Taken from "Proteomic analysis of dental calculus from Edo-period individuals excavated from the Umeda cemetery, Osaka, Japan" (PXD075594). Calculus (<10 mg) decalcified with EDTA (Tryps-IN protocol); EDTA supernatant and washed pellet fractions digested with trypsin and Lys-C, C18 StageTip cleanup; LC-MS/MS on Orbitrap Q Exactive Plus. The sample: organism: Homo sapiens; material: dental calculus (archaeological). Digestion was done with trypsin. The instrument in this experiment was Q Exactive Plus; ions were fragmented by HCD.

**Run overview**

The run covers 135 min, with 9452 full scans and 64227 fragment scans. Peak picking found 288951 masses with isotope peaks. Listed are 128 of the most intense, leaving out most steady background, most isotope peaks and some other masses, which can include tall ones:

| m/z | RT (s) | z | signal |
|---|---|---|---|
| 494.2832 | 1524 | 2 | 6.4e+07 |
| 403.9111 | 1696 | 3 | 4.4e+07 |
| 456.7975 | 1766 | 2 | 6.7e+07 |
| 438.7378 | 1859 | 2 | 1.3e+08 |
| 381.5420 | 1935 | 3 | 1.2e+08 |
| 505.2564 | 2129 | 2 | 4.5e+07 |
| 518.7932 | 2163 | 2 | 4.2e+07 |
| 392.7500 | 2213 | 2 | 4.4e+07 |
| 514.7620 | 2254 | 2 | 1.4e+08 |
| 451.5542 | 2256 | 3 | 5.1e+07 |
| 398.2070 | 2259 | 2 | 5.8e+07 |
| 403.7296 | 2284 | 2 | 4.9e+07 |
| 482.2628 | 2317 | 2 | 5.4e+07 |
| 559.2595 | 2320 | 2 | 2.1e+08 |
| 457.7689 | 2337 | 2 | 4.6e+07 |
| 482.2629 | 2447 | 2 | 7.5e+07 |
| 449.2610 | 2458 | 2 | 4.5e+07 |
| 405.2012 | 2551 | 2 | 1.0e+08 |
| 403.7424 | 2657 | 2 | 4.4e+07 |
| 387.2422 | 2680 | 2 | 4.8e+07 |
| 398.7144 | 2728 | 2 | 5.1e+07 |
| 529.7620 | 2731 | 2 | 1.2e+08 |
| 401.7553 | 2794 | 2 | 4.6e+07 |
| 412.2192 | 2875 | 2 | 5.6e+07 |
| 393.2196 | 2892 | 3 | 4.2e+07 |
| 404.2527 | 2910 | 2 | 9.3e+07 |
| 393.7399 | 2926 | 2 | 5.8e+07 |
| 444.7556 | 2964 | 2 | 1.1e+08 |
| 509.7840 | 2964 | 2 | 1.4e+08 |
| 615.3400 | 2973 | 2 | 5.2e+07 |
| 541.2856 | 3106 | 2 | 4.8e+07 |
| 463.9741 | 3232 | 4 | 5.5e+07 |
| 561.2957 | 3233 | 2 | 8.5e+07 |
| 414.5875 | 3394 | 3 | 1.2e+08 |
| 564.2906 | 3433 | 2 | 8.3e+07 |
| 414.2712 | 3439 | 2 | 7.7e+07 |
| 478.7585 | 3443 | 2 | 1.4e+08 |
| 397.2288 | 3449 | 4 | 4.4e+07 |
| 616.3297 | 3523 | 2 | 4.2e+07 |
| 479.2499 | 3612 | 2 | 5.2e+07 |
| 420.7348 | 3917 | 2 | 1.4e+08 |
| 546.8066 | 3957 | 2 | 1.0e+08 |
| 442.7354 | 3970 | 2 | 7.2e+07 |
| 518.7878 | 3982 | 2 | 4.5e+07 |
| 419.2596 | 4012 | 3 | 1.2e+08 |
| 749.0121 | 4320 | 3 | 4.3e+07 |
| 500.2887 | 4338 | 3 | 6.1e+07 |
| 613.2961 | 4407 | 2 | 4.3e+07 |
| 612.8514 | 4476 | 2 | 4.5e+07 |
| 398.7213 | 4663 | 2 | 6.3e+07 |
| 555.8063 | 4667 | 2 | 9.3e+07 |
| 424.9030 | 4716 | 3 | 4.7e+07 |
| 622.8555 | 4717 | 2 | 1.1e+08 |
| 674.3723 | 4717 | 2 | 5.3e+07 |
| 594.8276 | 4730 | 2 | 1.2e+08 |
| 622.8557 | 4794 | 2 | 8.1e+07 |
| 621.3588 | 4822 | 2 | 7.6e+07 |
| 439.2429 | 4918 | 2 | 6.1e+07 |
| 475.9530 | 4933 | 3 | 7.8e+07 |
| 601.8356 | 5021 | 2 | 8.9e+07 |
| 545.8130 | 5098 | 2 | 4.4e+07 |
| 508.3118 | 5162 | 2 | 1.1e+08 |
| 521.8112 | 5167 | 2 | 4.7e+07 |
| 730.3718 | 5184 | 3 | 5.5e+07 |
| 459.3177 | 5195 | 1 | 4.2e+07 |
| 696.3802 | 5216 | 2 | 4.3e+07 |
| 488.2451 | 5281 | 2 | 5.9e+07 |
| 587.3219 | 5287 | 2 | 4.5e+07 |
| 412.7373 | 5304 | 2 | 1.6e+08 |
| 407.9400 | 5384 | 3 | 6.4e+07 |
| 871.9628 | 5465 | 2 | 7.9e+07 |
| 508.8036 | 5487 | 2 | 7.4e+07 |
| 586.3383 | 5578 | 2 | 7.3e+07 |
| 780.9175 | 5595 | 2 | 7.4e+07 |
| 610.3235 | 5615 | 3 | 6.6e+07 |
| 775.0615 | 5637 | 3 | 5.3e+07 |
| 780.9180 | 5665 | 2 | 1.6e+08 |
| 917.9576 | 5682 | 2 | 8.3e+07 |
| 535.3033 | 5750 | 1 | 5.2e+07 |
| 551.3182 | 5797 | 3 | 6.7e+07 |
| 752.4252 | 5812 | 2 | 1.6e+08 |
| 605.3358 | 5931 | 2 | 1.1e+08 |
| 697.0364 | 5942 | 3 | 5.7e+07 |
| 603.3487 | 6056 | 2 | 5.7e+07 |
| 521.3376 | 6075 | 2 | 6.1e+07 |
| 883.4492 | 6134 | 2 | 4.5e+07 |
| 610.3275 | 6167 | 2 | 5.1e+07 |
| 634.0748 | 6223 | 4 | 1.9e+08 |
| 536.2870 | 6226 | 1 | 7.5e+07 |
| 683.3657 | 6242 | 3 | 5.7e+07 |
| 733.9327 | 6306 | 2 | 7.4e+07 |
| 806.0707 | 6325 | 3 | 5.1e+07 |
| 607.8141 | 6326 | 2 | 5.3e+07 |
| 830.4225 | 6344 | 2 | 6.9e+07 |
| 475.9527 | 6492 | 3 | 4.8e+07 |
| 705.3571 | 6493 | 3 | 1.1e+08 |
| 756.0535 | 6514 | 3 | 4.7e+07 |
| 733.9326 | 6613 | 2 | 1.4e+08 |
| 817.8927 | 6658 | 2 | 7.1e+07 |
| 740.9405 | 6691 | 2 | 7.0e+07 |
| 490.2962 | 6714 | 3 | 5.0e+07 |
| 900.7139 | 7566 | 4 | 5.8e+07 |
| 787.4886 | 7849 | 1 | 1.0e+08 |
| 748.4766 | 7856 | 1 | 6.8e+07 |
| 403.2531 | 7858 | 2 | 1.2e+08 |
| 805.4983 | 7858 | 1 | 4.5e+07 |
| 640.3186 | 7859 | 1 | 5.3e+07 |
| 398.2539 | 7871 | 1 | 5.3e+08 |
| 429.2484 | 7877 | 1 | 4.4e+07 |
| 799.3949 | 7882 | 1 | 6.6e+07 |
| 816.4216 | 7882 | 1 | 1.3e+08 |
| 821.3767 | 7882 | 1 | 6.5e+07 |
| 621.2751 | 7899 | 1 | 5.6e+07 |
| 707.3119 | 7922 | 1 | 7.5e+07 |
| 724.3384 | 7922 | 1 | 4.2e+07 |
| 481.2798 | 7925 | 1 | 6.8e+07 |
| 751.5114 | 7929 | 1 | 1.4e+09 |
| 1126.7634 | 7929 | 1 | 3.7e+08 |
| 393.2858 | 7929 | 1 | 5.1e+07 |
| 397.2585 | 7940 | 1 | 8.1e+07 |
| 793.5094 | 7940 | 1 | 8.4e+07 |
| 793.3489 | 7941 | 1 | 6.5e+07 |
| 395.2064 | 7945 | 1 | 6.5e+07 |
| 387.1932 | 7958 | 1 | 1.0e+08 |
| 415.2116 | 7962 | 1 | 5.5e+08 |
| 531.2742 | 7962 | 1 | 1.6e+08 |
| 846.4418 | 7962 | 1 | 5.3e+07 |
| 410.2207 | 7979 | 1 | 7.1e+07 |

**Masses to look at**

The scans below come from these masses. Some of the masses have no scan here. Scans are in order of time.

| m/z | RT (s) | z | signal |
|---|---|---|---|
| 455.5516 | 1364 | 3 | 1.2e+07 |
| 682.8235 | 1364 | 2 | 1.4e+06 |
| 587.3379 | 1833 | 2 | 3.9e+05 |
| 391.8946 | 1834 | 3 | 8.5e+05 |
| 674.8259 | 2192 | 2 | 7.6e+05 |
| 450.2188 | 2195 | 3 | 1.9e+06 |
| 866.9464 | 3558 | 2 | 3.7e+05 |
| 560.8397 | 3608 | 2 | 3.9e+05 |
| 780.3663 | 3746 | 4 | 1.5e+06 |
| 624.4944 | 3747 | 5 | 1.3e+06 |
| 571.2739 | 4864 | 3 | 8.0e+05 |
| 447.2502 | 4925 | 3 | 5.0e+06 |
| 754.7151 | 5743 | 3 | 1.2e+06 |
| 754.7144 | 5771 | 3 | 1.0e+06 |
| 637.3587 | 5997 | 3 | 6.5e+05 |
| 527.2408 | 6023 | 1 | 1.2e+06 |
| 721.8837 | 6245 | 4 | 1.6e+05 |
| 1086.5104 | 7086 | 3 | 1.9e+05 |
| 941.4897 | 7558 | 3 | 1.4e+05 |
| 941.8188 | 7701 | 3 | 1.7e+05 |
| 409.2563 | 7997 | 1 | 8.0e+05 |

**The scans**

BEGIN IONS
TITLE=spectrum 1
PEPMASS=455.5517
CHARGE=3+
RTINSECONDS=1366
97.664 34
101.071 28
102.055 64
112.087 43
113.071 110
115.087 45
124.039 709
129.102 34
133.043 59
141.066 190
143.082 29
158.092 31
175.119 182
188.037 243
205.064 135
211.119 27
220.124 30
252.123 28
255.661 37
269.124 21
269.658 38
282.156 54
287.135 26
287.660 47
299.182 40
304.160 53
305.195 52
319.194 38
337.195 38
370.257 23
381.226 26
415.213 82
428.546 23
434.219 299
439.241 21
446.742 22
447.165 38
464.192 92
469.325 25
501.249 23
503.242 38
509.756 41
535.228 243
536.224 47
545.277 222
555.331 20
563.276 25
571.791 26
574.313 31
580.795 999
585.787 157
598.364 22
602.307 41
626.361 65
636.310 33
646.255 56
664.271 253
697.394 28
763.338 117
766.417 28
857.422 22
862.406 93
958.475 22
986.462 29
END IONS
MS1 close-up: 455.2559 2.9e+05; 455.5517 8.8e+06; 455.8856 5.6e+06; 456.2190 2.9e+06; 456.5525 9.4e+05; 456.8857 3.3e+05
Putative peptide: GM[Oxidation]AARVVEAC[Carbamidomethyl]ER (prob. 99%)
Identified fragments:
102.055: imm. E
112.087: imm. R-NH3
115.087: internal AA-CO
133.043: imm. C(cam)
141.066: b2-CH4SO
143.082: internal AA
158.092: y1-NH3
175.119: y1
205.064: b2
252.123: b5 2+
287.135: y2-NH3
299.182: internal AAR
304.160: y2
434.219: p-CH4SO 3+
439.241: b5-CH4SO
447.165: y3-NH3
464.192: y3
501.249: y8-NH3 2+
503.242: b5
509.756: y8 2+
535.228: y4
545.277: y9 2+
571.791: y10-H2O 2+
574.313: a6
580.795: y10 2+
602.307: b6
646.255: y5-H2O
664.271: y5
763.338: y6
766.417: b8-CH4SO
862.406: y7

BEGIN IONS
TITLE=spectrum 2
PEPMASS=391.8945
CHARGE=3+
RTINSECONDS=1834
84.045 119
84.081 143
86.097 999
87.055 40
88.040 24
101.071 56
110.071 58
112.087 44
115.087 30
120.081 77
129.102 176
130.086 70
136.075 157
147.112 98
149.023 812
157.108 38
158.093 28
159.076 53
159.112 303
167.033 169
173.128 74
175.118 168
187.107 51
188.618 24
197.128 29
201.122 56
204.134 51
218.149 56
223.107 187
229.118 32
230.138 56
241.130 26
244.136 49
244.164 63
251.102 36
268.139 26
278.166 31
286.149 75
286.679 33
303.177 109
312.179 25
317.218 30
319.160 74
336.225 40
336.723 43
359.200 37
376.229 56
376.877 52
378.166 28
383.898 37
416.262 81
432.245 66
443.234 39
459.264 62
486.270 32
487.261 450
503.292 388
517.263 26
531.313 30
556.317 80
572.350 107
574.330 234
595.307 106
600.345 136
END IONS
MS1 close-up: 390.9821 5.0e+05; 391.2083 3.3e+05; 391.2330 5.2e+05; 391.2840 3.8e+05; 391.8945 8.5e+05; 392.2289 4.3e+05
Putative peptide: TRTQIASLQR (prob. 99%)
Identified fragments:
84.045: imm. Q-NH3
86.097: imm. L/I
101.071: imm. Q
112.087: imm. R-NH3
157.108: y1-H2O
158.093: y1-NH3
159.076: internal AS
173.128: internal SL-CO
175.118: y1
201.122: internal SL
241.130: b2-NH3
244.136: b4 2+
286.149: y2-NH3
303.177: y2
359.200: b3
416.262: y3
459.264: a4
486.270: y4-NH3
487.261: b4
503.292: y4
556.317: y5-H2O
572.350: a5
574.330: y5
600.345: b5

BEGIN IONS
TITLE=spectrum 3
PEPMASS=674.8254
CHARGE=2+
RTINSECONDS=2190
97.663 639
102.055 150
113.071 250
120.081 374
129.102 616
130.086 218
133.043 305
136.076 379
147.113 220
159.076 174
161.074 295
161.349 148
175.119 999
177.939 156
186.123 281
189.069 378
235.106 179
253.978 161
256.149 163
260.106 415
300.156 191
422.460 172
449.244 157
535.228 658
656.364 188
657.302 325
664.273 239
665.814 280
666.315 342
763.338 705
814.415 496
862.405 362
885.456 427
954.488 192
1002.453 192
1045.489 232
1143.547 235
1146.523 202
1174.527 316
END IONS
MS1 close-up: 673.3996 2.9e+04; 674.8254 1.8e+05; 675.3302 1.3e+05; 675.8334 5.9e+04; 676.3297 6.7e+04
Against scan 1, this peptide measures about 16.00 Da lighter. Shared peaks include scan 1's y1, y4, y5, y6 and y7. Moved by the same mass: scan 1's b2 to 189.069.
Putative peptide: GMAARVVEAC[Carbamidomethyl]ER (prob. 99%)
Identified fragments:
102.055: imm. E
133.043: imm. C(cam)
161.074: a2
175.119: y1
189.069: b2
260.106: b3
300.156: internal VEA
535.228: y4
664.273: y5
665.814: p-H2O 2+
666.315: p-NH3 2+
763.338: y6
814.415: b8
862.405: y7
885.456: b9
1045.489: b10
1143.547: y10-NH3
1174.527: b11

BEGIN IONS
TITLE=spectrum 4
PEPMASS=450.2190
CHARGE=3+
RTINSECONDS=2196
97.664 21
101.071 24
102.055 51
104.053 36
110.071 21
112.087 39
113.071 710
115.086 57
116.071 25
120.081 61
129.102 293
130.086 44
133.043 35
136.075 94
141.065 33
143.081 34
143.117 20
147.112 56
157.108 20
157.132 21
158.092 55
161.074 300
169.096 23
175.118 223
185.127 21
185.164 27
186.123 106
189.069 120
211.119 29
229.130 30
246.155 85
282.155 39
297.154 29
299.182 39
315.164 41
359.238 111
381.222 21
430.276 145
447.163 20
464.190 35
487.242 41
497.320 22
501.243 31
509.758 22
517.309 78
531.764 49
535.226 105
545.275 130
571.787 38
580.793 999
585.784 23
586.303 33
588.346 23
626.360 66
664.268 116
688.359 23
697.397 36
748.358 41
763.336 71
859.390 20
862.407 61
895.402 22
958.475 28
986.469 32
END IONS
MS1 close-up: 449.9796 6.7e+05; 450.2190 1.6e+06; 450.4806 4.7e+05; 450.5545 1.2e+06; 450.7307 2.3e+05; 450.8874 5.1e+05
The same neutral mass as scan 3, at another charge and at about the same time. Recurring here: scan 3's b2, y1, y4, y5, y6 and y7.
Putative peptide: GMAARVVEAC[Carbamidomethyl]ER (prob. 99%)
Identified fragments:
102.055: imm. E
104.053: imm. M
112.087: imm. R-NH3
115.086: internal AA-CO
133.043: imm. C(cam)
143.081: internal AA
157.108: y1-H2O
158.092: y1-NH3
161.074: a2
175.118: y1
189.069: b2
299.182: internal AAR
447.163: y3-NH3
464.190: y3
487.242: b5
501.243: y8-NH3 2+
509.758: y8 2+
535.226: y4
545.275: y9 2+
571.787: y10-H2O 2+
580.793: y10 2+
664.268: y5
763.336: y6
862.407: y7

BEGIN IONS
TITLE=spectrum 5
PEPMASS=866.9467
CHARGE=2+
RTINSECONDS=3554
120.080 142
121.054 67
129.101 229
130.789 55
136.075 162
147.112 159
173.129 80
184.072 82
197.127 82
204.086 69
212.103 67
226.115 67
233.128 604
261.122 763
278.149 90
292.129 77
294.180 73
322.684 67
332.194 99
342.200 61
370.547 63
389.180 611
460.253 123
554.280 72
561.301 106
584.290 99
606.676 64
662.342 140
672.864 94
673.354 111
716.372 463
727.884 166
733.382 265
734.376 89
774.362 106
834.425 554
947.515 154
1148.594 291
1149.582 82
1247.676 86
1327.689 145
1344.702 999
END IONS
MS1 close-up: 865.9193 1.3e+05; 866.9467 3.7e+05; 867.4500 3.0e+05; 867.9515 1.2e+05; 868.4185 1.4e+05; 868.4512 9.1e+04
Putative peptide: PYQPVSNLTATTQGQK (prob. 99%)
Identified fragments:
129.101: y1-H2O
136.075: imm. Y
147.112: y1
197.127: internal PV
233.128: a2
261.122: b2
292.129: internal YQ
332.194: y3
389.180: b3
460.253: y4
561.301: y5
662.342: y6
672.864: y13 2+
727.884: y14-H2O 2+
733.382: y7
834.425: y8
947.515: y9
1148.594: y11
1247.676: y12
1327.689: y13-NH3
1344.702: y13

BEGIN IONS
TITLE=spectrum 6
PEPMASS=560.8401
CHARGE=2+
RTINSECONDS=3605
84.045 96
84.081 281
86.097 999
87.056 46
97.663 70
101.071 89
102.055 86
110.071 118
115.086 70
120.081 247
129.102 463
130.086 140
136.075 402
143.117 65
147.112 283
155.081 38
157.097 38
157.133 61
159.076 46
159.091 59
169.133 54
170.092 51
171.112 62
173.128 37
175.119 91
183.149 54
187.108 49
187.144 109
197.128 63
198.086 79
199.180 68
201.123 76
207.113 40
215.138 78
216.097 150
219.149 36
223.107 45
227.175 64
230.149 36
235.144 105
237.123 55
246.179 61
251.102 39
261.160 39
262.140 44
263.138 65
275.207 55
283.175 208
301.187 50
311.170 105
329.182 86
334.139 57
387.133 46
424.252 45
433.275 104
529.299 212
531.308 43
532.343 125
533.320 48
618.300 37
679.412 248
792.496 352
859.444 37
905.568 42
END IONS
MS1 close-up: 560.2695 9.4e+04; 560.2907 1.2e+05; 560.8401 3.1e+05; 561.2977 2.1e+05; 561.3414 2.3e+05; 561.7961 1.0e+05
Putative peptide: GGTILFVGTKK (prob. 99%)
Identified fragments:
84.081: imm. K-NH3
86.097: imm. L/I
87.056: a2
120.081: imm. F
129.102: y1-H2O
130.086: y1-NH3
147.112: y1
157.097: internal VG
159.076: internal GT
187.144: internal TI-CO
197.128: internal TI-H2O
198.086: b3-H2O
199.180: internal IL-CO
215.138: internal TI
216.097: b3
227.175: internal IL
230.149: internal TK
261.160: internal LF
275.207: y2
301.187: a4
311.170: b4-H2O
329.182: b4
424.252: b5-H2O
433.275: y4
532.343: y5
679.412: y6
792.496: y7

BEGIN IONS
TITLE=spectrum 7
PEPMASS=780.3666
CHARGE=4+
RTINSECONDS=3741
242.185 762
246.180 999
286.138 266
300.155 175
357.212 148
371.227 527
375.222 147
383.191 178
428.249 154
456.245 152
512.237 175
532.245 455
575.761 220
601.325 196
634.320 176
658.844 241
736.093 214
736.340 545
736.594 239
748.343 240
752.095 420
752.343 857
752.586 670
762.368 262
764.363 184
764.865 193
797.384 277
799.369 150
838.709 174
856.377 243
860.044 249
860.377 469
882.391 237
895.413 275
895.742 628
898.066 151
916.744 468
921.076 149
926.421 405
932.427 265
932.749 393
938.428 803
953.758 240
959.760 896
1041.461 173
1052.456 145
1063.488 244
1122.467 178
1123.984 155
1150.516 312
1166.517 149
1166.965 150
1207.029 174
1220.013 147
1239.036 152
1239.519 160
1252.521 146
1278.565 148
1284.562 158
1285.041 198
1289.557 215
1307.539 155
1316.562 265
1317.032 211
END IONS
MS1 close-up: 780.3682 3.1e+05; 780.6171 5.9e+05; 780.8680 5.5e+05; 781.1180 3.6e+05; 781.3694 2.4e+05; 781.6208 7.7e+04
Putative peptide: IKEGLTETTYRDAGM[Oxidation]SAQSHEYC[Carbamidomethyl]VEVK (prob. 99%)
Identified fragments:
242.185: b2
246.180: y2
300.155: internal EGL
357.212: y3-H2O
371.227: b3
375.222: y3
428.249: b4
532.245: y8 2+
575.761: y9 2+
634.320: y5
752.095: y26 4+
752.343: y26 4+ isotope
764.363: p-CH4SO 4+
797.384: y6
856.377: y15 2+
860.044: y22 3+
860.377: y22 3+ isotope
882.391: b23 3+
916.744: y24 3+
926.421: y7
959.760: y25 3+
1063.488: y8
1123.984: y19 2+
1150.516: y9
1207.029: y21-CH4SO 2+
1239.036: y21 2+
1278.565: y10
1289.557: y22 2+

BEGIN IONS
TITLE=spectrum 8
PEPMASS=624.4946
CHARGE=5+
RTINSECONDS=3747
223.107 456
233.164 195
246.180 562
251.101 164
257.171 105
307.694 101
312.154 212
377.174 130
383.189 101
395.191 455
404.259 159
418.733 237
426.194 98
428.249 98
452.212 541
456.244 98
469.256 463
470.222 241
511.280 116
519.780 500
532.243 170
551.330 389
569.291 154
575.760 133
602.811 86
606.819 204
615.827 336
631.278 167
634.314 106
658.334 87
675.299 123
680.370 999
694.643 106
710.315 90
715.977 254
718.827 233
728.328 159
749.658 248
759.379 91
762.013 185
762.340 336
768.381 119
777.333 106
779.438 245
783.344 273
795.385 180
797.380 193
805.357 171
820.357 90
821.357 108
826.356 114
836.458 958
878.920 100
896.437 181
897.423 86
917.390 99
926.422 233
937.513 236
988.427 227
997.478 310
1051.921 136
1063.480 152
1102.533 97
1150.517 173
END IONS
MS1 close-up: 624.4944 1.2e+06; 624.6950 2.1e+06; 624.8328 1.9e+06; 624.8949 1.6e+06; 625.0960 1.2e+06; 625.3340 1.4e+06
The same neutral mass as scan 7, at another charge and at about the same time. Shared peaks include that scan's y2, y5, y6, y7, y8, y8 2+, y9 and y9 2+.
Putative peptide: IKEGLTETTYRDAGM[Oxidation]SAQSHEYC[Carbamidomethyl]VEVK (prob. 99%)
Identified fragments:
246.180: y2
428.249: b4
532.243: y8 2+
575.760: y9 2+
631.278: y10-NH3 2+
634.314: y5
675.299: y11 2+
710.315: y12-NH3 2+
715.977: y18 3+
718.827: y12 2+
749.658: y19 3+
759.379: b14-H2O 2+
768.381: b14 2+
783.344: y20 3+
797.380: y6
826.356: y21 3+
926.422: y7
1063.480: y8
1150.517: y9

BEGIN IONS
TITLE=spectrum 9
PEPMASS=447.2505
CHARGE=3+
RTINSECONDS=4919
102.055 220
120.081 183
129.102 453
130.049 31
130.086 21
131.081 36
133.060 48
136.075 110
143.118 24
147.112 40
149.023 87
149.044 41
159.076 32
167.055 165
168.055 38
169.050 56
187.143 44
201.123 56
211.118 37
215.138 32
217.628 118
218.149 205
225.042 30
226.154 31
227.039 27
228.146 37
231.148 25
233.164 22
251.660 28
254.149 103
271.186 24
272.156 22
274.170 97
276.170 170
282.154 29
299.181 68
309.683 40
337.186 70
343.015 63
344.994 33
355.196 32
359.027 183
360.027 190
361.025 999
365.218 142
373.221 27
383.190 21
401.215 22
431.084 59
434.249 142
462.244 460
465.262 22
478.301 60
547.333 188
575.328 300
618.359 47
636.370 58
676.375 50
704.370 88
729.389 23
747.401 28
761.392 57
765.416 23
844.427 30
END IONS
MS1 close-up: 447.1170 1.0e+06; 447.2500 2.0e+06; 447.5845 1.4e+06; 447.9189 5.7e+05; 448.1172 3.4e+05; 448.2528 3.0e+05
Putative peptide: ARAYLEGTLFKA (prob. 50%); alternatively ARAYIEGTLFKA (prob. 50%)
Identified fragments (top candidate):
102.055: imm. E
120.081: imm. F
136.075: imm. Y
201.123: y2-NH3
211.118: b2-NH3
218.149: y2
228.146: b2
271.186: a3
282.154: b3-NH3
299.181: b3
309.683: y6-H2O 2+
365.218: y3
434.249: a4
462.244: b4
478.301: y4
547.333: a5
575.328: b5
618.359: y6-H2O
636.370: y6
676.375: a6
704.370: b6
747.401: y7-H2O
761.392: b7
765.416: y7
844.427: b8-H2O

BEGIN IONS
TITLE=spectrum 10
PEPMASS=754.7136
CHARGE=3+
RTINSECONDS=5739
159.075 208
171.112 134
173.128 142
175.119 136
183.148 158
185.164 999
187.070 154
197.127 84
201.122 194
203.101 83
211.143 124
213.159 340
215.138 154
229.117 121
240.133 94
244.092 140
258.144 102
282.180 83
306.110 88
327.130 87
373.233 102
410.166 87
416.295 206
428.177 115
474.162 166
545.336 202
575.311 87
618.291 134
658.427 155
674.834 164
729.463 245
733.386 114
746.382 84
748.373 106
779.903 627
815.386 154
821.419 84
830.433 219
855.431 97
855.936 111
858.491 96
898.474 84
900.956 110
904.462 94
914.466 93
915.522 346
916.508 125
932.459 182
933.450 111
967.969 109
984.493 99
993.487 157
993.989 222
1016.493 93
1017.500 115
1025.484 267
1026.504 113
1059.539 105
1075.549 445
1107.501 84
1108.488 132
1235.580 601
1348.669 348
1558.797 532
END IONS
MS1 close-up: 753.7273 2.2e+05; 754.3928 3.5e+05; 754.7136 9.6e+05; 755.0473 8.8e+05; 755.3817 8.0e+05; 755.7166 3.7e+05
Putative peptide: VLDAGM[Oxidation]TPILC[Carbamidomethyl]C[Carbamidomethyl]GEALEIRK (prob. 99%)
Identified fragments:
159.075: internal DA-CO
183.148: internal PI-CO
185.164: a2
187.070: internal DA
201.122: internal LD-CO
211.143: internal PI
213.159: b2
229.117: internal LD
244.092: internal DAG
306.110: internal GM[Oxidation]T
416.295: y3
545.336: y4
618.291: y10 2+
658.427: y5
674.834: y11 2+
729.463: y6
779.903: y13 2+
821.419: y14-H2O 2+
830.433: y14 2+
858.491: y7
914.466: b9
915.522: y8
932.459: y16 2+
967.969: y17 2+
993.487: y18-CH4SO 2+
993.989: y18-CH4SO 2+ isotope
1016.493: y18-H2O 2+
1025.484: y18 2+
1075.549: y9
1235.580: y10
1348.669: y11
1558.797: y13

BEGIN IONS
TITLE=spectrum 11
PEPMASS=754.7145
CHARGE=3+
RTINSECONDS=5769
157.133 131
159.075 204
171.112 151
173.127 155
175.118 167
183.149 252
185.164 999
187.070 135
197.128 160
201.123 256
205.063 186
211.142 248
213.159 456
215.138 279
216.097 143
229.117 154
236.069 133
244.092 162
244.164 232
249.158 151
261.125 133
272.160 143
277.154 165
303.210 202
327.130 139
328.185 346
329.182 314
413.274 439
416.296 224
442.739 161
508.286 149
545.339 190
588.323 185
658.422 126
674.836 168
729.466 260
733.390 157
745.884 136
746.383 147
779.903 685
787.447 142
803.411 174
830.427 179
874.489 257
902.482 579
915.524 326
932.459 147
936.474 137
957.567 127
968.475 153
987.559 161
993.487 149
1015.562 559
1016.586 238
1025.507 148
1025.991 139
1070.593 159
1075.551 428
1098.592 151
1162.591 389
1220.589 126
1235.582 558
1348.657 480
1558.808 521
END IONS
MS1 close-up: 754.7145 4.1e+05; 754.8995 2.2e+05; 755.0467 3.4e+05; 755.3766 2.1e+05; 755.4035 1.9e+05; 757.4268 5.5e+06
Same precursor as scan 10 and at about the same time. Recurring here: scan 10's y9, y10, y11, y11 2+, y13, y13 2+, y14 2+ and y16 2+.
Putative peptide: VLDAGM[Oxidation]TPILC[Carbamidomethyl]C[Carbamidomethyl]GEALEIRK (prob. 99%)
Identified fragments:
159.075: internal DA-CO
183.149: internal PI-CO
185.164: a2
187.070: internal DA
201.123: internal LD-CO
205.063: internal GM[Oxidation]
211.142: internal PI
213.159: b2
229.117: internal LD
244.092: internal DAG
303.210: y2
328.185: b3
416.296: y3
545.339: y4
658.422: y5
674.836: y11 2+
779.903: y13 2+
830.427: y14 2+
915.524: y8
932.459: y16 2+
1075.551: y9
1235.582: y10
1348.657: y11
1558.808: y13

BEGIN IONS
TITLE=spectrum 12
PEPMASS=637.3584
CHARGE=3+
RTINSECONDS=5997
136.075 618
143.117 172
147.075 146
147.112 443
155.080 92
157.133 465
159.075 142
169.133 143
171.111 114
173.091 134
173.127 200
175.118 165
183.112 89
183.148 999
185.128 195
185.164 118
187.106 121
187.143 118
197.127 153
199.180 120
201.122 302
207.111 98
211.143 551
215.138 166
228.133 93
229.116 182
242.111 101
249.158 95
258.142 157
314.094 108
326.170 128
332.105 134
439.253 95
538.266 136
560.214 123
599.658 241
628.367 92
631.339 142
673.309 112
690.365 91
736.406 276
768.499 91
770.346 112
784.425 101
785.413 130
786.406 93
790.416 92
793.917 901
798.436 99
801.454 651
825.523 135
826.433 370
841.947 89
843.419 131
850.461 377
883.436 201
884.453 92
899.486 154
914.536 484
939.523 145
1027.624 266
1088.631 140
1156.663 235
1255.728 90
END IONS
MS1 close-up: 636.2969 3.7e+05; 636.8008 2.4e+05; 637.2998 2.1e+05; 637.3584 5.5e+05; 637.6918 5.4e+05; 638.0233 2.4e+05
Putative peptide: LPIN[Deamidated]SEVEILGIREAQK (prob. 99%)
Identified fragments:
143.117: internal LG-CO
147.112: y1
171.111: internal LG
183.148: a2
201.122: internal IN[Deamidated]-CO
211.143: b2
229.116: internal IN[Deamidated]
258.142: y2-NH3
314.094: internal N[Deamidated]SE-H2O
326.170: internal PIN[Deamidated]
332.105: internal N[Deamidated]SE
439.253: b4
599.658: y16 3+
628.367: y11 2+
736.406: y13 2+
784.425: y7-NH3
793.917: y14 2+
801.454: y7
841.947: y15-NH3 2+
850.461: y15 2+
883.436: b8
914.536: y8
1027.624: y9
1156.663: y10
1255.728: y11

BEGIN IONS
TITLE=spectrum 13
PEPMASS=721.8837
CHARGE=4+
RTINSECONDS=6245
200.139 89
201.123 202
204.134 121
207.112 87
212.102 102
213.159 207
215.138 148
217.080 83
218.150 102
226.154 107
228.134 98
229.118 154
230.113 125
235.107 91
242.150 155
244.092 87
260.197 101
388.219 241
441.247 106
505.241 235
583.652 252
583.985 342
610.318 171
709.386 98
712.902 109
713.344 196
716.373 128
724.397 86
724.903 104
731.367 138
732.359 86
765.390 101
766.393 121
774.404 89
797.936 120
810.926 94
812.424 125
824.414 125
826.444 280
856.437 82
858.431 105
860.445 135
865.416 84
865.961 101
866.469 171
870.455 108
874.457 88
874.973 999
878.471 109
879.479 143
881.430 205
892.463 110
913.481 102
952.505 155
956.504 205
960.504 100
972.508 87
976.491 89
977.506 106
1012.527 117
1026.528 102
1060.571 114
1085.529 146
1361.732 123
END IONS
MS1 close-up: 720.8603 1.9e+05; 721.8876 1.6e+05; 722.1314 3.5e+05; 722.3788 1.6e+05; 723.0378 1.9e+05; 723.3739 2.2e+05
Putative peptide: TQSSLDVIQYPGFSSNIGIRGFKPSGK selected as M+1 (prob. 90%)
Identified fragments:
204.134: y2
212.102: b2-H2O
230.113: b2
388.219: y4
583.652: y17 3+
583.985: y17 3+ isotope
713.344: b7-H2O
724.397: y14 2+
724.903: y14 2+ isotope
797.936: y15 2+
826.444: y16 2+
865.961: y17-H2O 2+
866.469: y17-NH3 2+
874.973: y17 2+
956.504: y18 2+
972.508: b9

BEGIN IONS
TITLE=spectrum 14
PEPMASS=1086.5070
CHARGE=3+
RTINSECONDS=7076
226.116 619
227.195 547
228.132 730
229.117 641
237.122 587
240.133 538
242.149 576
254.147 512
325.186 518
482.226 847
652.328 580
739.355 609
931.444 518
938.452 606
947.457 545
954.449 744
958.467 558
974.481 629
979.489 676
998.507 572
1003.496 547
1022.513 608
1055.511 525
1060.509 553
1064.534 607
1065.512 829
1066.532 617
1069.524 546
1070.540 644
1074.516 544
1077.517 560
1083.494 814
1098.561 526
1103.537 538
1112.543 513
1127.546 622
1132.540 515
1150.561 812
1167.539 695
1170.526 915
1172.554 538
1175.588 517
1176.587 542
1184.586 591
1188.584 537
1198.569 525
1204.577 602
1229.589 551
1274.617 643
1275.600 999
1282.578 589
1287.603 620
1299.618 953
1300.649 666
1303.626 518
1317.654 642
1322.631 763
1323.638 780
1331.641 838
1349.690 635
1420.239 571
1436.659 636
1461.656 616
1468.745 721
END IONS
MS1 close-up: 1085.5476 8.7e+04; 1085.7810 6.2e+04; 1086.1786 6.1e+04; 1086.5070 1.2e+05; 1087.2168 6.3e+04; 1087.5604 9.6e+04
Putative peptide: GKTPTM[Oxidation]DDLVEAFLTASYQSETNSGLGYDK selected as M+3 (prob. 90%)
Identified fragments:
482.226: y4
652.328: y6
739.355: y7
954.449: y9
1074.516: b10
1077.517: b20-H2O 2+
1083.494: y10
1170.526: y11
1188.584: y22-NH3 2+
1274.617: b12
1461.656: y13

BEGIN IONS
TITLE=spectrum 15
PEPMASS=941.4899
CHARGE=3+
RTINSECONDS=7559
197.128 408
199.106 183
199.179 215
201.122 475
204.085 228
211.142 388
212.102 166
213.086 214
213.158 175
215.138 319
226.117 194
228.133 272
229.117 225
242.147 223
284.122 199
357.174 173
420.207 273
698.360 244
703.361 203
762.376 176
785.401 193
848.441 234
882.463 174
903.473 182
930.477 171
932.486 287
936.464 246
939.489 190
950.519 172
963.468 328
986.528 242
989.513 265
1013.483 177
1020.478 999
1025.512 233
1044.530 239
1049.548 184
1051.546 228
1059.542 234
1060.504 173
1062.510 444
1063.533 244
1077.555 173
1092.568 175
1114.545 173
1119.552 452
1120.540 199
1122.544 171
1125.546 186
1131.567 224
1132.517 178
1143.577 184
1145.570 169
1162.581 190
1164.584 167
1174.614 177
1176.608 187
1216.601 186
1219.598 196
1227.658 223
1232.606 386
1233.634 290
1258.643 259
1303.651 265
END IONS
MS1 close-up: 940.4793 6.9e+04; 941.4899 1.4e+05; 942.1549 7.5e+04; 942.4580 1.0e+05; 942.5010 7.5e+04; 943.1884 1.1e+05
Putative peptide: KYNDGLAASAAPVFLALVGDTDVISGEK selected as M+1 (prob. 90%)
Identified fragments:
242.147: internal GLA
357.174: internal DGLA
420.207: y4
703.361: b14 2+
762.376: b7
848.441: y8
963.468: y9
986.528: y20-NH3 2+
1020.478: y10
1044.530: b11-H2O
1062.510: b11
1119.552: y11
1258.643: b13
1303.651: y13

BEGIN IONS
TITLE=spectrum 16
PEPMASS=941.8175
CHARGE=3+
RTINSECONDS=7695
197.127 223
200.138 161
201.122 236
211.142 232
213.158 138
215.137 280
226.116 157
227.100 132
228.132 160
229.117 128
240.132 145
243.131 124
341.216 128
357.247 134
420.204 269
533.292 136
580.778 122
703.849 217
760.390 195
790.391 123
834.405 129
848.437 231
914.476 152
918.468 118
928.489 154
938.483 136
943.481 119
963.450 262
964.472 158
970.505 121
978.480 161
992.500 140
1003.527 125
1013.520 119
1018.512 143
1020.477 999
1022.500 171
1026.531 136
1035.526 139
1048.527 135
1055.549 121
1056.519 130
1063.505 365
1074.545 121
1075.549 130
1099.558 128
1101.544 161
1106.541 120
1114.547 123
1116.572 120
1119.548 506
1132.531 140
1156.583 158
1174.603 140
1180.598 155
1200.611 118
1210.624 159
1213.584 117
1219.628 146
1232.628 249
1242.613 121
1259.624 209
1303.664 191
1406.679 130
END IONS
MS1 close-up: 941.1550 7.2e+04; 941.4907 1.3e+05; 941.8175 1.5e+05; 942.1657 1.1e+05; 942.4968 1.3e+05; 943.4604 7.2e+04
Putative peptide: KYN[Deamidated]DGLAASAAPVFLALVGDTDVISGEK selected as M+1 (prob. 90%)
Identified fragments:
240.132: internal AAP
341.216: internal ALVG
420.204: y4
533.292: y5
580.778: b12 2+
703.849: b14 2+
760.390: b15 2+
834.405: b8
848.437: y8
963.450: y9
1020.477: y10
1063.505: b11
1101.544: y11-H2O
1119.548: y11
1232.628: y12
1242.613: b13-NH3
1259.624: b13
1303.664: y13
1406.679: b14

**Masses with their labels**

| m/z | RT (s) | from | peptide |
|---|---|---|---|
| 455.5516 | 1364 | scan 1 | GM[Oxidation]AARVVEAC[Carbamidomethyl]ER |
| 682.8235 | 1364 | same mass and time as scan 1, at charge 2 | GM[Oxidation]AARVVEAC[Carbamidomethyl]ER |
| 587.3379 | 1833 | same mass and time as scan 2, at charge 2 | TRTQIASLQR |
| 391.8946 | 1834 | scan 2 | TRTQIASLQR |
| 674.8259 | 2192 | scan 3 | GMAARVVEAC[Carbamidomethyl]ER |
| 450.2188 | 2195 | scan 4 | GMAARVVEAC[Carbamidomethyl]ER |
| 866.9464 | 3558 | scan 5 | PYQPVSNLTATTQGQK |
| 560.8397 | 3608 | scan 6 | GGTILFVGTKK |
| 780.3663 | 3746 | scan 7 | IKEGLTETTYRDAGM[Oxidation]SAQSHEYC[Carbamidomethyl]VEVK |
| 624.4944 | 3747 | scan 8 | IKEGLTETTYRDAGM[Oxidation]SAQSHEYC[Carbamidomethyl]VEVK |
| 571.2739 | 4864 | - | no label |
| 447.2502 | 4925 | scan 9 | ARAYLEGTLFKA (I or L uncertain) |
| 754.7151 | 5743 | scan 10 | VLDAGM[Oxidation]TPILC[Carbamidomethyl]C[Carbamidomethyl]GEALEIRK |
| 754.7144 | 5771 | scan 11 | VLDAGM[Oxidation]TPILC[Carbamidomethyl]C[Carbamidomethyl]GEALEIRK |
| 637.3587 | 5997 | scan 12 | LPIN[Deamidated]SEVEILGIREAQK |
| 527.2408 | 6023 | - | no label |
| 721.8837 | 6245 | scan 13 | TQSSLDVIQYPGFSSNIGIRGFKPSGK selected as M+1 |
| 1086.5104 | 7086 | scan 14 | GKTPTM[Oxidation]DDLVEAFLTASYQSETNSGLGYDK selected as M+3 |
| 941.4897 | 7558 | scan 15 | KYNDGLAASAAPVFLALVGDTDVISGEK selected as M+1 |
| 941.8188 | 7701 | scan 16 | KYN[Deamidated]DGLAASAAPVFLALVGDTDVISGEK selected as M+1 |
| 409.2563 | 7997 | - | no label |